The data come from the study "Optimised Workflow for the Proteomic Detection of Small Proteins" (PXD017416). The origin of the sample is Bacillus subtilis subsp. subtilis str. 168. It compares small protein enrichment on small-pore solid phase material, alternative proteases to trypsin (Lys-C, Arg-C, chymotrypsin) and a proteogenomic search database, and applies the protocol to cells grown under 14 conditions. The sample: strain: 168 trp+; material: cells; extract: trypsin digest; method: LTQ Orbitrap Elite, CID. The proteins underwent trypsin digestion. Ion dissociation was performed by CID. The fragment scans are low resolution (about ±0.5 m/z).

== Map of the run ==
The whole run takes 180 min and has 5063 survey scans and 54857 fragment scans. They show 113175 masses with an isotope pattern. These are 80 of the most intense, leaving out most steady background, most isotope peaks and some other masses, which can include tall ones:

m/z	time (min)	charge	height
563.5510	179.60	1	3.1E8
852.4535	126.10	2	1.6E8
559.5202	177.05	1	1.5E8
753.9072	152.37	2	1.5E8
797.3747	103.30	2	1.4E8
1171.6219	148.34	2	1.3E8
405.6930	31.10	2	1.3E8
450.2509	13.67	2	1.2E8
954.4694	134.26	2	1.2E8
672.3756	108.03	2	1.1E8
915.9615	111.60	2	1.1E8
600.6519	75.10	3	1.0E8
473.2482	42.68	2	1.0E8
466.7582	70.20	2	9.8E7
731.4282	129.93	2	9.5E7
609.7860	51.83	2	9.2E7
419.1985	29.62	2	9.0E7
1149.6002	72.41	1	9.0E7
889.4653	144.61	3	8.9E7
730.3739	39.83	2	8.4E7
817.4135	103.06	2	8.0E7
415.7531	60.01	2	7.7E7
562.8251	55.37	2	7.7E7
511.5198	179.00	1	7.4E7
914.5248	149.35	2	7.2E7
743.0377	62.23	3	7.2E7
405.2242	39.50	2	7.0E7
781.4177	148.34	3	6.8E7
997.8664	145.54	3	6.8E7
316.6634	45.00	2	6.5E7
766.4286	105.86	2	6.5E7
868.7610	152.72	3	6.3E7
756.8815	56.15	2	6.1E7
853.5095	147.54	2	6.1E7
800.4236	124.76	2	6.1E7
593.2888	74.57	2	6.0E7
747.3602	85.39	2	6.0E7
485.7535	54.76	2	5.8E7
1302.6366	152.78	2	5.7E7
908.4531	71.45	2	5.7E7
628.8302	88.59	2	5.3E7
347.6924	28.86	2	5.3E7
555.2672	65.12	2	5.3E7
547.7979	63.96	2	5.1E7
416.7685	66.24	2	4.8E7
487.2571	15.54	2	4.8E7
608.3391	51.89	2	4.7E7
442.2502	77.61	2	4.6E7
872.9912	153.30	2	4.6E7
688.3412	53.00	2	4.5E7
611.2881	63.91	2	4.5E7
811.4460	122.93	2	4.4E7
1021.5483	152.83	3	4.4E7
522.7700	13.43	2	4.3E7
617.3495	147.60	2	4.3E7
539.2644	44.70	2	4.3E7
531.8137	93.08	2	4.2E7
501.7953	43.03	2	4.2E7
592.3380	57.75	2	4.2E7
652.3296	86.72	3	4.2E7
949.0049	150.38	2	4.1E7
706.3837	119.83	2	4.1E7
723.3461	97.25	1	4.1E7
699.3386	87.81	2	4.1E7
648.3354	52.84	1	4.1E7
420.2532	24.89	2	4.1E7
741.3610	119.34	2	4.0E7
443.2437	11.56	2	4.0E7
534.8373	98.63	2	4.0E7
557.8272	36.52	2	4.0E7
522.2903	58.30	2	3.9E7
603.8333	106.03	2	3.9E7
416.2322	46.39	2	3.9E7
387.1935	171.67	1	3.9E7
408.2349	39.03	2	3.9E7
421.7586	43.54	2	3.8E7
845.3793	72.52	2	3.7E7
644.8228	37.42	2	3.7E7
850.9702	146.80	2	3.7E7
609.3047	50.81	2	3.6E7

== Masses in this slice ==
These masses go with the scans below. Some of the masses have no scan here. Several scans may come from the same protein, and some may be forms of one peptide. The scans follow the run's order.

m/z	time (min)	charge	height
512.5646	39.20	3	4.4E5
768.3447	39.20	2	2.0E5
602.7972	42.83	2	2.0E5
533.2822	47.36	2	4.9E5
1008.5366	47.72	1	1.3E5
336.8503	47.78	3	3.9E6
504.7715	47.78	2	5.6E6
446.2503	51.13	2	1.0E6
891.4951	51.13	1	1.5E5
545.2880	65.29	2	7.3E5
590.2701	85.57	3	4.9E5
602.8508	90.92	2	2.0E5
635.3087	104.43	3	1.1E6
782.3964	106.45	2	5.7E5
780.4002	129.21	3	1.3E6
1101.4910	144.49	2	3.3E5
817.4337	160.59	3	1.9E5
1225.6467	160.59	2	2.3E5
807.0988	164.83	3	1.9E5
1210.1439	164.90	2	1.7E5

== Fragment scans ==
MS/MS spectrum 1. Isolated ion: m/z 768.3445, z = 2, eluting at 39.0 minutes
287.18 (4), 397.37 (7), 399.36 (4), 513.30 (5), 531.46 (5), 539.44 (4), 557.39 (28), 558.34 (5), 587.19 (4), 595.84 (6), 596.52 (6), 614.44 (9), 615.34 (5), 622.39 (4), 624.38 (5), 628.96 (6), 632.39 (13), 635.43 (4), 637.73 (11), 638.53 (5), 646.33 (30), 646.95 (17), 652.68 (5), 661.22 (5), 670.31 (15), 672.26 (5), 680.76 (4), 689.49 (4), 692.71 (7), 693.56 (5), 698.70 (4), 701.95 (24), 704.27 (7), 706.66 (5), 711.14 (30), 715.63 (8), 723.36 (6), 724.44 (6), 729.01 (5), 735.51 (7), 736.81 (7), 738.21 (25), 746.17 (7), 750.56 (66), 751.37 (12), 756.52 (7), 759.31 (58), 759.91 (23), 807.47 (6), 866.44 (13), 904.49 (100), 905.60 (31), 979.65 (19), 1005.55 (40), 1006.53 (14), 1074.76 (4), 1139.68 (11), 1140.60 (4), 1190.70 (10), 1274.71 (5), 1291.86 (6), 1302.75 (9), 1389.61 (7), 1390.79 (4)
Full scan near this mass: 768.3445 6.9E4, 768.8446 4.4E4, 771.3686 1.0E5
Interpretation: DETGQTPHLC[Carbamidomethyl]YSK (confidence 99%)
Peak assignments: y3 (397.37) | b5-H2O (513.30) | b5 (531.46) | y4-H2O (539.44) | y4 (557.39) | y4 M+1 (558.34) | b6-H2O (614.44) | b6 (632.39) | y11++ (646.33) | y5 (670.31) | y12-H2O++ (701.95) | y12++ (711.14) | precursor-H2O++ (759.31) | y6 (807.47) | b8 (866.44) | y7 (904.49) | y7 M+1 (905.60) | b9 (979.65) | y8 (1005.55) | y8 M+1 (1006.53) | b10 (1139.68) | b10 M+1 (1140.60) | y10 (1190.70) | y11 (1291.86) | b11 (1302.75) | b12 (1389.61) | b12 M+1 (1390.79)

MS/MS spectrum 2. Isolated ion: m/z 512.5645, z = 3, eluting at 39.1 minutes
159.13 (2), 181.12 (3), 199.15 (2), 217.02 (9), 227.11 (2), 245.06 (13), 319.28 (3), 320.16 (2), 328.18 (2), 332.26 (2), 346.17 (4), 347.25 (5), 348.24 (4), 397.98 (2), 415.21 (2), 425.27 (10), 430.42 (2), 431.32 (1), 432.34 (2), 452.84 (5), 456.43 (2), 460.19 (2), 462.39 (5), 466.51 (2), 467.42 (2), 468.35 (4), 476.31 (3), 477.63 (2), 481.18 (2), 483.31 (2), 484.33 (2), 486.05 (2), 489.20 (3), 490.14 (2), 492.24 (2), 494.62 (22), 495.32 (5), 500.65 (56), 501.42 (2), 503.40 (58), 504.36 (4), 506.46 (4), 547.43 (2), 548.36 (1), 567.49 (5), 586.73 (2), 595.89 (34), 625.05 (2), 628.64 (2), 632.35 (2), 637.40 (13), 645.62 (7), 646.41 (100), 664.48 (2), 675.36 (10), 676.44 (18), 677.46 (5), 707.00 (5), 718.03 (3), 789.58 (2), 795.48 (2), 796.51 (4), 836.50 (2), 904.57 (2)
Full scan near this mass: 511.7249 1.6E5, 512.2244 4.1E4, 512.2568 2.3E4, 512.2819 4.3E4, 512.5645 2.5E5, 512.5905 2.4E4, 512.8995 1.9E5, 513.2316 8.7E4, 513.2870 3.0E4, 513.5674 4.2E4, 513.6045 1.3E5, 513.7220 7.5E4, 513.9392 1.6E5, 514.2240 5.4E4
Interpretation: DETGQTPHLC[Carbamidomethyl]YSK (confidence 99%)
Peak assignments: a2 or y2-NH3 (217.02) | b2-H2O (227.11) | b2 (245.06) | b3 (346.17) | y7++ (452.84) | y8-H2O++ or y8-NH3++ (494.62) | y8++ (503.40) | y9++ (567.49) | y10++ (595.89) | y11-H2O++ (637.40) | y11++ (646.41)

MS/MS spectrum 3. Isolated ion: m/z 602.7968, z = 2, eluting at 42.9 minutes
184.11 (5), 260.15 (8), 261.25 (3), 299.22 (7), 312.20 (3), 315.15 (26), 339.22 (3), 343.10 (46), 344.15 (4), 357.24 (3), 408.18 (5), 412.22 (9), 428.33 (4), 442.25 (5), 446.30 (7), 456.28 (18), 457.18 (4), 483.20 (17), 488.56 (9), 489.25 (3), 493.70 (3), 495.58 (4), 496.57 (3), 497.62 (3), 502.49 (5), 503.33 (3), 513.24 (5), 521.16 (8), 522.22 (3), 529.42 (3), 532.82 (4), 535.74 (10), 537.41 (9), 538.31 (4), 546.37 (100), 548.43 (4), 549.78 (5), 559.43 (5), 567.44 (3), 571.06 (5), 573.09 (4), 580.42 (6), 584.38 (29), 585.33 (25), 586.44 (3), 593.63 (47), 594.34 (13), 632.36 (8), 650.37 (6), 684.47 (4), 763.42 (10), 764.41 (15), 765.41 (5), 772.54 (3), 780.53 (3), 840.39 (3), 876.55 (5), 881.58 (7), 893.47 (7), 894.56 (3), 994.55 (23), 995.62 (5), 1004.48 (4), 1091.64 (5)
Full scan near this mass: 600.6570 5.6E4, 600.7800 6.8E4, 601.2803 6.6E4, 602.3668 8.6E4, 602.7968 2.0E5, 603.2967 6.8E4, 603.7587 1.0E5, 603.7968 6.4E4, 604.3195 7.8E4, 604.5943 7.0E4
Interpretation: LPTENELC[Carbamidomethyl]TK (confidence 99%)
Peak assignments: b3 (312.20) | y3 (408.18) | y4 (521.16) | y4 M+1 (522.22) | b5-H2O or y9-H2O++ (537.41) | y9++ (546.37) | precursor-H2O++ (593.63) | y5-H2O (632.36) | y5 (650.37) | b6 (684.47) | y6 (764.41) | y6 M+1 (765.41) | y7 (893.47) | y7 M+1 (894.56) | y8 (994.55) | y8 M+1 (995.62) | y9 (1091.64)

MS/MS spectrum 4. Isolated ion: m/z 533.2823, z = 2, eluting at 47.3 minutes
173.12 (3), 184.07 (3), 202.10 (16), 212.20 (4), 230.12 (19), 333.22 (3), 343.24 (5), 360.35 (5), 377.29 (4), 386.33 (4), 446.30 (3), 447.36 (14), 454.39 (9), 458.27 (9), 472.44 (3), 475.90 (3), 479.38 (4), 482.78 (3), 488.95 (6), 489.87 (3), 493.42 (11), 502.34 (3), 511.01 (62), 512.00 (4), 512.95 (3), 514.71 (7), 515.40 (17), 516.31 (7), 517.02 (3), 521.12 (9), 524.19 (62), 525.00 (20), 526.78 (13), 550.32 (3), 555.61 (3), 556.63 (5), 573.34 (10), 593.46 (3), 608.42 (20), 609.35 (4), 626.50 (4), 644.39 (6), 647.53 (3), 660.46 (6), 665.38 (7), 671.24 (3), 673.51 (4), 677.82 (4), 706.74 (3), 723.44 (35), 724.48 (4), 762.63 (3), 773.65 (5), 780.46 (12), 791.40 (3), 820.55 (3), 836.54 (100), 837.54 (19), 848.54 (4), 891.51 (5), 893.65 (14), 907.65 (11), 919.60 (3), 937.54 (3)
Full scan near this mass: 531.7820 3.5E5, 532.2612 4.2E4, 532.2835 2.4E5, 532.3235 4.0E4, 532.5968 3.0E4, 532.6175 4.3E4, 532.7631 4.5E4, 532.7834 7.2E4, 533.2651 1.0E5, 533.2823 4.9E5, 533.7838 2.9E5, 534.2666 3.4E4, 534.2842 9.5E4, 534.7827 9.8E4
Interpretation: [Carbamidomethyl]-TALDDAFKK (confidence 60%); alternatively something else (confidence 40%)
Peak assignments: a2 (202.10) | b2-H2O (212.20) | b2 (230.12) | b3 (343.24) | y8++ (454.39) | b4 (458.27) | y4 (493.42) | precursor-H2O++ (524.19) | b5 (573.34) | y5 (608.42) | y5 M+1 (609.35) | b6 (644.39) | y6 (723.44) | y6 M+1 (724.48) | b7 (791.40) | y7 (836.54) | y7 M+1 (837.54) | a8 (891.51) | y8 (907.65) | b8 (919.60)

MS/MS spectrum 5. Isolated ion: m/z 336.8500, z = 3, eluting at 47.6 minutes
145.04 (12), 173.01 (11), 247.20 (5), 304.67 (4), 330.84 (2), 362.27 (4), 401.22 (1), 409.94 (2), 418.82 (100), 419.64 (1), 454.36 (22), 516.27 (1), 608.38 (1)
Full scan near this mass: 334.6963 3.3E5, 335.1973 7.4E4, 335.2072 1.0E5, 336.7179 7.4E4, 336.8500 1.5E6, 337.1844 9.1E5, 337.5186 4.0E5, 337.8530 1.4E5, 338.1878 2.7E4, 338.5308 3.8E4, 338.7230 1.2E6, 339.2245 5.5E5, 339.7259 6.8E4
Interpretation: TALDDAFKK (confidence 99%)
Peak assignments: a2 (145.04) | b2 (173.01) | y4++ (247.20) | y5++ (304.67) | precursor-H2O+++ (330.84) | y6++ (362.27) | b4 (401.22) | y7++ (418.82) | y8++ (454.36) | b5 (516.27) | y5 (608.38)

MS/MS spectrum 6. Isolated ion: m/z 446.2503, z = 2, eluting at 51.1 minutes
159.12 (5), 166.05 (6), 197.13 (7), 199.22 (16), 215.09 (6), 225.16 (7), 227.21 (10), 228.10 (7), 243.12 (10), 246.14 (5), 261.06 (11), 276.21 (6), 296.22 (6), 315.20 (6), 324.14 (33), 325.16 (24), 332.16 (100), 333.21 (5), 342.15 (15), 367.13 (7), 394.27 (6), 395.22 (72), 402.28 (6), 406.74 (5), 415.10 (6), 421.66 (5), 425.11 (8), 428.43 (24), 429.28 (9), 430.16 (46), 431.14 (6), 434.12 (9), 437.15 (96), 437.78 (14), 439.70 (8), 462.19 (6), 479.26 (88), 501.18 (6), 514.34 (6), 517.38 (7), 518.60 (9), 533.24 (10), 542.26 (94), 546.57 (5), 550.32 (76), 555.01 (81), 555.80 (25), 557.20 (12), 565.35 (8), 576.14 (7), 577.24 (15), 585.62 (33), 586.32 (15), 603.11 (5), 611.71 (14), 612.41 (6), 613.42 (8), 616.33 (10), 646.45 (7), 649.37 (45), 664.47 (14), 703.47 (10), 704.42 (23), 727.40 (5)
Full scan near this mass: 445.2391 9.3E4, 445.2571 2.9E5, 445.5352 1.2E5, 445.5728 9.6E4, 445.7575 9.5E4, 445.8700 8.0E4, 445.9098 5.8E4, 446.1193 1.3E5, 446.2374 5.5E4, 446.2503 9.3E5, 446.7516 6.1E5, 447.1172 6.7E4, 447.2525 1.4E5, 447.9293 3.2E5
Interpretation: EIVAFANK (confidence 99%)
Peak assignments: a2 (215.09) | b2-H2O (225.16) | b2 (243.12) | y2 (261.06) | y3-NH3 (315.20) | b3-H2O (324.14) | y3 (332.16) | b3 (342.15) | b4-H2O (395.22) | precursor-H2O++ (437.15) | y4-NH3 (462.19) | y4 (479.26) | y5-NH3 (533.24) | b5-H2O (542.26) | y5 (550.32) | b6-H2O (613.42) | y6 (649.37) | b7-H2O (727.40)

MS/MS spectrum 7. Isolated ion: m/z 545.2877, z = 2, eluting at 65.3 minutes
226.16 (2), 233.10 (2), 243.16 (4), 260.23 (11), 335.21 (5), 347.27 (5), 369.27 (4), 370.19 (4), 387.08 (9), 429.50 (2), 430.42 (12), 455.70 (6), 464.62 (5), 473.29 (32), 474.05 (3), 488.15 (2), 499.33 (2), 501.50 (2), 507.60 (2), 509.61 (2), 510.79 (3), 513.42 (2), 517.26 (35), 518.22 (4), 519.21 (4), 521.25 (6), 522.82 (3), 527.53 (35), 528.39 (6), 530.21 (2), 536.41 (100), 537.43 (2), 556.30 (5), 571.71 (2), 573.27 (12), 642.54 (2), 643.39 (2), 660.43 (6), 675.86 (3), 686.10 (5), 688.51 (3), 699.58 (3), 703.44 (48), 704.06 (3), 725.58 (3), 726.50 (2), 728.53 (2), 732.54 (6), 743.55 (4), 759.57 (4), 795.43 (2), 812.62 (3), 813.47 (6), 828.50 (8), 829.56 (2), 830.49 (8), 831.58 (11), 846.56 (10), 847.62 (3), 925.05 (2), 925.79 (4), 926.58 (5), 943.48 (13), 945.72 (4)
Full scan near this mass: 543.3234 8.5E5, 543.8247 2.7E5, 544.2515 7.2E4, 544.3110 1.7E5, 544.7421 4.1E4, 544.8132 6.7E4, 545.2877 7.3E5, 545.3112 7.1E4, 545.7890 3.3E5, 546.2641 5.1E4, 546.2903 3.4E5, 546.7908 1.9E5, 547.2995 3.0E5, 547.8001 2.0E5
Interpretation: GSNQWSGLLK (confidence 99%)
Peak assignments: y2-NH3 (243.16) | y2 (260.23) | b4-H2O (369.27) | b4-NH3 (370.19) | b4 (387.08) | y4 (430.42) | y8++ (473.29) | y5-H2O (499.33) | y5 (517.26) | y5 M+1 (518.22) | precursor-H2O++ (536.41) | b5-NH3 (556.30) | b5 (573.27) | b6 (660.43) | y6 (703.44) | b8 (830.49) | y7 (831.58) | b9 (943.48)

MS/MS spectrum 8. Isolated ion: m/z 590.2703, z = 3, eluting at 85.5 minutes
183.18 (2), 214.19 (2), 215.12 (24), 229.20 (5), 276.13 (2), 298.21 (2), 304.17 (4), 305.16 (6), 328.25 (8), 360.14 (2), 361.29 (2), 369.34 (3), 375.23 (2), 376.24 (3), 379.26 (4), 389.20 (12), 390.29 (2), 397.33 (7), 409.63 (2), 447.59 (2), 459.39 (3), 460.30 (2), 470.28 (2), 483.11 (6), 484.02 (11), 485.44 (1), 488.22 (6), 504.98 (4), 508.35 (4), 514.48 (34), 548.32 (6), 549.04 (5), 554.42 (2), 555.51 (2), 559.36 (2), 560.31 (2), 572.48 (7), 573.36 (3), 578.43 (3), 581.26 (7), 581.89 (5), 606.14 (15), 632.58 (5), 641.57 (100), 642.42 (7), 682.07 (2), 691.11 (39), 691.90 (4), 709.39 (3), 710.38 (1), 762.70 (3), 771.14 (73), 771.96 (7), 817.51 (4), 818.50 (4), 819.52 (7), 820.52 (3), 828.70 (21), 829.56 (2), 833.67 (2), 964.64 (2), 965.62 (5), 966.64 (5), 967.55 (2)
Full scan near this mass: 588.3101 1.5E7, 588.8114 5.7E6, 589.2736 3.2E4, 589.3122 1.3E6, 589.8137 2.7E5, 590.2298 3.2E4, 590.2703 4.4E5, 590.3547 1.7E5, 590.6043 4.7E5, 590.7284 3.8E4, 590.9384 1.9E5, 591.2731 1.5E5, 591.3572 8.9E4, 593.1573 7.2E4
Interpretation: LDC[Carbamidomethyl]VADSDALHSFYR (confidence 99%)
Peak assignments: b2 (229.20) | b3 (389.20) | b3 M+1 (390.29) | b4 (488.22) | y8++ (504.98) | y13+++ (514.48) | y9++ (548.32) | b5 (559.36) | y4 (572.48) | y4 M+1 (573.36) | y10++ (606.14) | y11++ (641.57) | y12++ (691.11) | y5 (709.39) | y5 M+1 (710.38) | y13++ (771.14) | y14++ (828.70)

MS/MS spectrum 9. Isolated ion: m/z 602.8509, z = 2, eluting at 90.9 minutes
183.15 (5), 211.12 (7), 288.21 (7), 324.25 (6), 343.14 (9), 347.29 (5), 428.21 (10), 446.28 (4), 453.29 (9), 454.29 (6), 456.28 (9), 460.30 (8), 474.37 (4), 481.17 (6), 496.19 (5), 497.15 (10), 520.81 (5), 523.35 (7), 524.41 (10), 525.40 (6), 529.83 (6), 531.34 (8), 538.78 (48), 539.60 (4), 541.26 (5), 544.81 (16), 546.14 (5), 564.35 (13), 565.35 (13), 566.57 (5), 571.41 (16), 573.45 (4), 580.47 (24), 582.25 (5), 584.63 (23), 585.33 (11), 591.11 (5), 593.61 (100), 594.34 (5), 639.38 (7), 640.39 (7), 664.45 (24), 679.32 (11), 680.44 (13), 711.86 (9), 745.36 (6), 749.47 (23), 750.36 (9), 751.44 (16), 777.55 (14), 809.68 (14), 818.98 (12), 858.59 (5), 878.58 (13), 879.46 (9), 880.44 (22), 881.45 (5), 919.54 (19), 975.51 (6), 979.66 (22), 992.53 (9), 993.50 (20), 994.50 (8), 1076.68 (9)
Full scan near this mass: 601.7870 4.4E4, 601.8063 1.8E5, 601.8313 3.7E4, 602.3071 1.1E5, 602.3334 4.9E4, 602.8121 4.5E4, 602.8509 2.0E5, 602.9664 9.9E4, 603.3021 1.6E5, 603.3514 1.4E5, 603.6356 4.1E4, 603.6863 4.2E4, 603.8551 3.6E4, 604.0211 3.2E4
Interpretation: [Carbamidomethyl]-APTTLAFVSLK (confidence 85%); alternatively something else (confidence 15%)
Peak assignments: y3 (347.29) | b4 (428.21) | y4 (446.28) | b5-H2O (523.35) | y10++ (538.78) | b5 (541.26) | y6 (664.45) | y7 (777.55) | b8 (858.59) | y8 (878.58) | y8 M+1 (879.46) | y9 (979.66) | y10 (1076.68)

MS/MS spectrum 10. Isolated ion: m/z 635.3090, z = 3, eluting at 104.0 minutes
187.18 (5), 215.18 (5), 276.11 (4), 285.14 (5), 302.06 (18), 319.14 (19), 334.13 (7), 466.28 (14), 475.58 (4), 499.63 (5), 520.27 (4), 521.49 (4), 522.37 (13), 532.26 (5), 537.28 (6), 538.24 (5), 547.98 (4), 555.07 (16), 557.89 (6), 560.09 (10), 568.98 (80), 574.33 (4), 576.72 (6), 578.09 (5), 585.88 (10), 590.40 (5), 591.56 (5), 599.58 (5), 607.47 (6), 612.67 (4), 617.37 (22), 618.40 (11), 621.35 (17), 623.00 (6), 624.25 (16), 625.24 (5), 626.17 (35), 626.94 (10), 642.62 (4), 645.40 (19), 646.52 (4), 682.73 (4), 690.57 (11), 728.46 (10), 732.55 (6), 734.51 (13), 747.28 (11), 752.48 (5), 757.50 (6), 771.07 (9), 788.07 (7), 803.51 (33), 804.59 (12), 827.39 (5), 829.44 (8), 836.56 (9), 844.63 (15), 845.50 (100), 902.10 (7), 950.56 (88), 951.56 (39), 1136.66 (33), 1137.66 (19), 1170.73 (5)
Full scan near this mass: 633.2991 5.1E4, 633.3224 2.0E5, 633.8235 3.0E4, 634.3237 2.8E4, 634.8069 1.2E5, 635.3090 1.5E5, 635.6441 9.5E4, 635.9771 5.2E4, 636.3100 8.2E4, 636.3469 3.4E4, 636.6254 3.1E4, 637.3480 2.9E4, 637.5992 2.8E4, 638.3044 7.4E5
Interpretation: TLDAVHVDTSMLVMDEK (confidence 99%)
Peak assignments: b2 (215.18) | y2 (276.11) | b6++ (319.14) | y4 (522.37) | b11++ (585.88) | y5 (621.35) | b12++ (642.62) | y6 (734.51) | y13++ (752.48) | b14++ (757.50) | y14++ (788.07) | y15-H2O++ (836.56) | y15++ (845.50) | y16++ (902.10) | b11 (1170.73)

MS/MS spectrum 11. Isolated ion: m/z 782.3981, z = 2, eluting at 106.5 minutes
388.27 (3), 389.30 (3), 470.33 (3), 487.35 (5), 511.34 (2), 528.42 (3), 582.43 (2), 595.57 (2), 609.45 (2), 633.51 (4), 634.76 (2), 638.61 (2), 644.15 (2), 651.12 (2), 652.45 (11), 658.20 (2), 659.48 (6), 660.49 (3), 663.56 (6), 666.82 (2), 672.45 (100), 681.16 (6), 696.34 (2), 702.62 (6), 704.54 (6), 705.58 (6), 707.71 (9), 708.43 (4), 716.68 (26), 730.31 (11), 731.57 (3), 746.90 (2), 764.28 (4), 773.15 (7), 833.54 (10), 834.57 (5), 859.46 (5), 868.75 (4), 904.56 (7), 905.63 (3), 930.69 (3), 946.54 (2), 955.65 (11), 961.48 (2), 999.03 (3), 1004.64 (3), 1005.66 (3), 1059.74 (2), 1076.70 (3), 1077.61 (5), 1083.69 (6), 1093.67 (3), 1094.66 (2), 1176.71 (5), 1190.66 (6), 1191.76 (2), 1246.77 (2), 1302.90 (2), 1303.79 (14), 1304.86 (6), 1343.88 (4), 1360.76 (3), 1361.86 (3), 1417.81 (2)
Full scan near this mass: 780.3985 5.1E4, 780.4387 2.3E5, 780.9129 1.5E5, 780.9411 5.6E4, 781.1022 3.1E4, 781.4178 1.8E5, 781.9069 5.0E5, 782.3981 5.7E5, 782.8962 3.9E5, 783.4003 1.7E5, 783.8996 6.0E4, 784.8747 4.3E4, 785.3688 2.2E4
Interpretation: GYPYQSYFAVLQK (confidence 99%)
Peak assignments: y3 (388.27) | y4 (487.35) | b5 (609.45) | y11++ (672.45) | b6 (696.34) | y6 (705.58) | b7 (859.46) | y7 (868.75) | y8 (955.65) | b9 (1077.61) | y9 (1083.69) | b10 (1176.71) | y10 (1246.77) | y11 (1343.88) | b12 (1417.81)

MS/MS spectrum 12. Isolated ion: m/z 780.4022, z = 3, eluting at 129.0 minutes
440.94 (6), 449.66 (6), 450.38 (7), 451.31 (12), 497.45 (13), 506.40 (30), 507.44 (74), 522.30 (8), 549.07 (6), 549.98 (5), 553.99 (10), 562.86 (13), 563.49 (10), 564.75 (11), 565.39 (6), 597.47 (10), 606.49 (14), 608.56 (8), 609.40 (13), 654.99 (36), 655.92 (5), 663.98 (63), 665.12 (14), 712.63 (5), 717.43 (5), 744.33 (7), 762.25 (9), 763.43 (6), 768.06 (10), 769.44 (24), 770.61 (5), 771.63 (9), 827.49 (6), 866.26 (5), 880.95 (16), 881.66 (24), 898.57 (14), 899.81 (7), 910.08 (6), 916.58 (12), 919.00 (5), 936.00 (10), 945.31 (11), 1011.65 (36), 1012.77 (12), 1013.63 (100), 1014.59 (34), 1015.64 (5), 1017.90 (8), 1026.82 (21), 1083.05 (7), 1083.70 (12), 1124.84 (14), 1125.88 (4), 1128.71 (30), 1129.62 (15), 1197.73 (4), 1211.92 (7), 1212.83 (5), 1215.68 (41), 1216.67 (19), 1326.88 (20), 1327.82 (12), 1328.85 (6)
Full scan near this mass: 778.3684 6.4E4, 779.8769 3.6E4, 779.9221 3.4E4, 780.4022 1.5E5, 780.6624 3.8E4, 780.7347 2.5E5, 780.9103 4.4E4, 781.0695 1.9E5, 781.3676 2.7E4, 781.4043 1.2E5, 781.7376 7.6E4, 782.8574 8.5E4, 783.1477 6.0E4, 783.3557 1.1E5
Interpretation: ILHFGSATALLSDPFC[Carbamidomethyl]SAYLR (confidence 99%)
Peak assignments: y3 (451.31) | b10-H2O++ (497.45) | b10++ (506.40) | y8++ (507.44) | y4 (522.30) | b11-H2O++ (553.99) | b11++ (562.86) | b12-H2O++ (597.47) | b12++ (606.49) | y10++ (608.56) | y5 (609.40) | b13-H2O++ (654.99) | b13++ (663.98) | y6 (769.44) | y6 M+1 (770.61) | b8 (827.49) | b16++ (866.26) | b9 (898.57) | y7 (916.58) | b18++ (945.31) | b10 (1011.65) | b10 M+1 (1012.77) | y8 (1013.63) | y8 M+1 (1014.59) | b19++ (1026.82) | b20++ (1083.05) | b11 (1124.84) | b11 M+1 (1125.88) | y9 (1128.71) | y9 M+1 (1129.62) | y10-H2O (1197.73) | b12 (1211.92) | b12 M+1 (1212.83) | y10 (1215.68) | y10 M+1 (1216.67) | b13 (1326.88) | b13 M+1 (1327.82)

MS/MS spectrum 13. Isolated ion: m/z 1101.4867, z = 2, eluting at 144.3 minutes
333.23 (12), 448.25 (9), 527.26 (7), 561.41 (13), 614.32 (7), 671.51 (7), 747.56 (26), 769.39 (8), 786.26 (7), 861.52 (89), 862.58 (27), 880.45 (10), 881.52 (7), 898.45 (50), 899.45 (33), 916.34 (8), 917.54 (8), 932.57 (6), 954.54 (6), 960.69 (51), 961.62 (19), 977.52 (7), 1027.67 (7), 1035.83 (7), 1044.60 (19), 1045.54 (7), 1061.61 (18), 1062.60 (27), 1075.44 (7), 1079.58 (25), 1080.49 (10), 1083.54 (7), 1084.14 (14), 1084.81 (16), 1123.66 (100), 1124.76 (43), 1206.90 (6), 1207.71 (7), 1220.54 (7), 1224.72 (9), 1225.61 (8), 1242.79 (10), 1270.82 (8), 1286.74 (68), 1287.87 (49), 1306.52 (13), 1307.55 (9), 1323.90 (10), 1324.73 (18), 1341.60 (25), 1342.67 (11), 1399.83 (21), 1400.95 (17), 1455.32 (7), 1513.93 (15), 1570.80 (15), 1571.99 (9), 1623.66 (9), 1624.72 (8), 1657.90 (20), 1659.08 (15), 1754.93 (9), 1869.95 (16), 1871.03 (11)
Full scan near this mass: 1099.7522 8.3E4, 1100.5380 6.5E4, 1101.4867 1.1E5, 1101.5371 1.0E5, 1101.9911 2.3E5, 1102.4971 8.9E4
Interpretation: EGDNESGNLYYVNWLDWK (confidence 90%)
Peak assignments: y2 (333.23) | y3 (448.25) | b5-H2O (527.26) | y4 (561.41) | b6-H2O (614.32) | y5 (747.56) | y6 (861.52) | y6 M+1 (862.58) | b9-H2O (898.45) | b9-H2O M+1 (899.45) | b9 (916.34) | y7 (960.69) | y7 M+1 (961.62) | b10-H2O (1061.61) | b10-NH3 (1062.60) | b10 (1079.58) | b10 M+1 (1080.49) | y8 (1123.66) | y8 M+1 (1124.76) | y9 (1286.74) | y9 M+1 (1287.87) | b12-NH3 (1324.73) | b12 (1341.60) | b12 M+1 (1342.67) | y10 (1399.83) | y10 M+1 (1400.95) | y11 (1513.93) | y12 (1570.80) | y12 M+1 (1571.99) | y13 (1657.90) | y13 M+1 (1659.08) | b15 (1754.93) | b16 (1869.95) | b16 M+1 (1871.03)

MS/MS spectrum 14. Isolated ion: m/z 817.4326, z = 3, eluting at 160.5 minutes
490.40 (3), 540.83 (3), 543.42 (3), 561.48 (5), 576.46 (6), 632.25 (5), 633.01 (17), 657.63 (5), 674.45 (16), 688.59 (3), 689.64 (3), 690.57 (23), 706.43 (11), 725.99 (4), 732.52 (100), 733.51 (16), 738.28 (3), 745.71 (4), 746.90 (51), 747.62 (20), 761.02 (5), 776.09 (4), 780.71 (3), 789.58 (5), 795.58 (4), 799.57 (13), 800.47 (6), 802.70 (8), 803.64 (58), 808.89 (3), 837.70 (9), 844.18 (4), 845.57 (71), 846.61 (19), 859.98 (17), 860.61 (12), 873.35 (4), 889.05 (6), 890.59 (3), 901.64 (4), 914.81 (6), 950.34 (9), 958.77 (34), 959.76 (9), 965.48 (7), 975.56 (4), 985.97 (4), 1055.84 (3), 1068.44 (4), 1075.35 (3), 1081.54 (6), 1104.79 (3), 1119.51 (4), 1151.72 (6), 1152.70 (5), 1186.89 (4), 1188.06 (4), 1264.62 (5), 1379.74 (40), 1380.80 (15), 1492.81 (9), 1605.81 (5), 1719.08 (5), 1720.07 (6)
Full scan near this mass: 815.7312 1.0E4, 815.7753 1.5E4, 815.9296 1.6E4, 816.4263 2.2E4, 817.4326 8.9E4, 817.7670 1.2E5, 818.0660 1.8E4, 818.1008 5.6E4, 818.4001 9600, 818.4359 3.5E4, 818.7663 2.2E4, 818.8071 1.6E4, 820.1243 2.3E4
Interpretation: [Carbamidomethyl]-FGVEALYQDALDILLPVEYPK (confidence 65%); alternatively something else (confidence 35%)
Peak assignments: b4 (490.40) | b5-H2O (543.42) | b5 (561.48) | b10++ (576.46) | b11++ (633.01) | b6 (674.45) | b12++ (690.57) | y6 (732.52) | y6 M+1 (733.51) | b13++ (746.90) | b14++ (803.64) | y7 (845.57) | y7 M+1 (846.61) | b15++ (859.98) | y15++ (889.05) | y8 (958.77) | y8 M+1 (959.76) | b8 (965.48) | b10 (1151.72) | y10 (1186.89) | y10 M+1 (1188.06) | b11 (1264.62) | b12 (1379.74) | b12 M+1 (1380.80) | b13 (1492.81) | b14 (1605.81) | b15 (1719.08) | b15 M+1 (1720.07)

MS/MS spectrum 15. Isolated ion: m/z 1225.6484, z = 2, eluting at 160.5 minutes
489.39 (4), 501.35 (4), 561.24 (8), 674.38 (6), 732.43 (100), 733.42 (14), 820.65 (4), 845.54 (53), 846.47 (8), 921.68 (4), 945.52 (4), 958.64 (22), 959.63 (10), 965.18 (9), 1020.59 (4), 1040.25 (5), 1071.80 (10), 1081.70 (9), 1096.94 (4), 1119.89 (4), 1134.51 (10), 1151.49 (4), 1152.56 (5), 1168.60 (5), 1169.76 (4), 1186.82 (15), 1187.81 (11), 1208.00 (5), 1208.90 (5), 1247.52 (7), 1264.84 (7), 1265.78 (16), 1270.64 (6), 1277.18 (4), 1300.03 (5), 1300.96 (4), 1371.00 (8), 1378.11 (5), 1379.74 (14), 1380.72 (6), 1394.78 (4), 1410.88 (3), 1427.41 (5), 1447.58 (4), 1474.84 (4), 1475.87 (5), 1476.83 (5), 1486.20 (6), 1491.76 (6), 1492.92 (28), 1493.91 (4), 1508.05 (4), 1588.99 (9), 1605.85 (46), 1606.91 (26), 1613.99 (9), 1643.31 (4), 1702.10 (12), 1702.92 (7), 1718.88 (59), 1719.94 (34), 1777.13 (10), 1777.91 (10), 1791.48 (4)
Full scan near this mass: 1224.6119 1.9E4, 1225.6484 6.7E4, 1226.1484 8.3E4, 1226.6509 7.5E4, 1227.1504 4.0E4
Interpretation: [Carbamidomethyl]-FGVEALYQDALDILLPVEYPK (confidence 70%); alternatively something else (confidence 30%)
Peak assignments: b5 (561.24) | b6 (674.38) | y6 (732.43) | y6 M+1 (733.42) | y7 (845.54) | y7 M+1 (846.47) | y16++ (945.52) | y8 (958.64) | y8 M+1 (959.63) | y9 (1071.80) | b10-NH3 (1134.51) | b10 (1151.49) | y10-H2O (1168.60) | y10 (1186.82) | y10 M+1 (1187.81) | b11 (1264.84) | y11 (1300.03) | y11 M+1 (1300.96) | y12 (1371.00) | b12 (1379.74) | b12 M+1 (1380.72) | b13-H2O (1474.84) | b13-NH3 (1475.87) | b13-NH3 M+1 (1476.83) | b13 (1492.92) | b13 M+1 (1493.91) | b14-NH3 (1588.99) | b14 (1605.85) | b14 M+1 (1606.91) | y14 (1613.99) | b15-NH3 (1702.10) | b15-NH3 M+1 (1702.92) | b15 (1718.88) | b15 M+1 (1719.94) | y15 (1777.13)

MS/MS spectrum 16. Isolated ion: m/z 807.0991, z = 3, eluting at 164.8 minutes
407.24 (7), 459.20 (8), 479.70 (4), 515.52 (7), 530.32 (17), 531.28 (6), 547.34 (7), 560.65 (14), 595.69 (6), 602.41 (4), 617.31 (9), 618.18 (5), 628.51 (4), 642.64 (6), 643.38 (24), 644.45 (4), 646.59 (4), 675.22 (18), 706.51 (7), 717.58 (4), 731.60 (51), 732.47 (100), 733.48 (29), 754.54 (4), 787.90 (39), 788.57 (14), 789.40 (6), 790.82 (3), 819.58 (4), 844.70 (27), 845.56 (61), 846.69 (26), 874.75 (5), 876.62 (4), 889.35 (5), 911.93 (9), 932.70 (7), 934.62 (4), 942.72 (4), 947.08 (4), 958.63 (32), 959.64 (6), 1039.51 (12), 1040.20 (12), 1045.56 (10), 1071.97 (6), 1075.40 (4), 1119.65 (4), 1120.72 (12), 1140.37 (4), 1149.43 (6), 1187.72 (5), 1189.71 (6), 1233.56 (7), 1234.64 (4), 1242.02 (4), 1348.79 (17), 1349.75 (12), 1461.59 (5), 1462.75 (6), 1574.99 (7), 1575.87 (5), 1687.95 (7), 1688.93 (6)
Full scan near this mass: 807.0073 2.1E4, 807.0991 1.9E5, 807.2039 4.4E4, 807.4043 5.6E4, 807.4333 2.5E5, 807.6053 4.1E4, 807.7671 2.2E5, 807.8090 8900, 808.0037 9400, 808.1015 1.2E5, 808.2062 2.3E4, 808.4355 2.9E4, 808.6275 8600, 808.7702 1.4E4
Interpretation: [Delta:H(2)C(2)]-FGVEALYQDALDILLPVEYPK (confidence 85%); alternatively something else (confidence 15%)
Peak assignments: y3 (407.24) | b4 (459.20) | b5 (530.32) | b5 M+1 (531.28) | b10++ (560.65) | b11++ or y5-H2O (617.31) | b6 (643.38) | b6 M+1 (644.45) | b12++ (675.22) | b13++ (731.60) | y6 (732.47) | y6 M+1 (733.48) | b14++ (787.90) | b15++ (844.70) | y7 (845.56) | y7 M+1 (846.69) | b8 (934.62) | b17++ (942.72) | y8 (958.63) | y8 M+1 (959.64) | y18++ (1045.56) | b10 (1120.72) | b11 (1233.56) | b11 M+1 (1234.64) | b12 (1348.79) | b12 M+1 (1349.75) | b14 (1574.99) | b14 M+1 (1575.87) | b15 (1687.95) | b15 M+1 (1688.93)

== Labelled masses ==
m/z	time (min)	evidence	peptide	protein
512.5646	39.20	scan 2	DETGQTPHLC[Carbamidomethyl]YSK	yjcN
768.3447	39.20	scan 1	DETGQTPHLC[Carbamidomethyl]YSK	yjcN
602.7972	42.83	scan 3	LPTENELC[Carbamidomethyl]TK	yurK
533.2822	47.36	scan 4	[Carbamidomethyl]-TALDDAFKK (uncertain)	tig, if the peptide is right
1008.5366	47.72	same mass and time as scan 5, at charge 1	TALDDAFKK	tig
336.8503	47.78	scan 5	TALDDAFKK	tig
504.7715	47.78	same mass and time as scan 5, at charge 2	TALDDAFKK	tig
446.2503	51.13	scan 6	EIVAFANK	ydjE
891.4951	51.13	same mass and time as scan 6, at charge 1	EIVAFANK	ydjE
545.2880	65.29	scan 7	GSNQWSGLLK	yesJ
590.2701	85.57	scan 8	LDC[Carbamidomethyl]VADSDALHSFYR	yesJ
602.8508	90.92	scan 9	[Carbamidomethyl]-APTTLAFVSLK	ydjE
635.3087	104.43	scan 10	TLDAVHVDTSMLVMDEK	ydjE
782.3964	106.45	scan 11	GYPYQSYFAVLQK	yjcN
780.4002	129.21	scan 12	ILHFGSATALLSDPFC[Carbamidomethyl]SAYLR	ydjE
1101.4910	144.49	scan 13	EGDNESGNLYYVNWLDWK	yjcN
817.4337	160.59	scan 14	[Carbamidomethyl]-FGVEALYQDALDILLPVEYPK (uncertain)	tig, if the peptide is right
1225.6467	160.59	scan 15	[Carbamidomethyl]-FGVEALYQDALDILLPVEYPK (uncertain)	tig, if the peptide is right
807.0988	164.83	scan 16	[Delta:H(2)C(2)]-FGVEALYQDALDILLPVEYPK	tig
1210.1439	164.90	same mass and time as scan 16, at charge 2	[Delta:H(2)C(2)]-FGVEALYQDALDILLPVEYPK	tig

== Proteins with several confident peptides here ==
- Scans 1, 2, 11 and 13: 3 peptides of Uncharacterized protein YjcN (yjcN, O31636). These scans cover residues 47-59 and 61-91 of its 106 residues.
- Scans 5 and 16: 2 peptides of Trigger factor (tig, P80698). These scans cover residues 26-34 and 58-78 of its 424 residues. Scans 4, 14 and 15 may belong here too.
- Scans 6, 9, 10 and 12: 4 peptides of Uncharacterized sugar kinase YdjE (ydjE, O34768). These scans cover residues 71-98, 130-150 and 288-295 of its 320 residues.
- Scans 7 and 8: 2 peptides of Uncharacterized N-acetyltransferase YesJ (yesJ, O31513). These scans cover residues 43-52 and 142-156 of its 180 residues.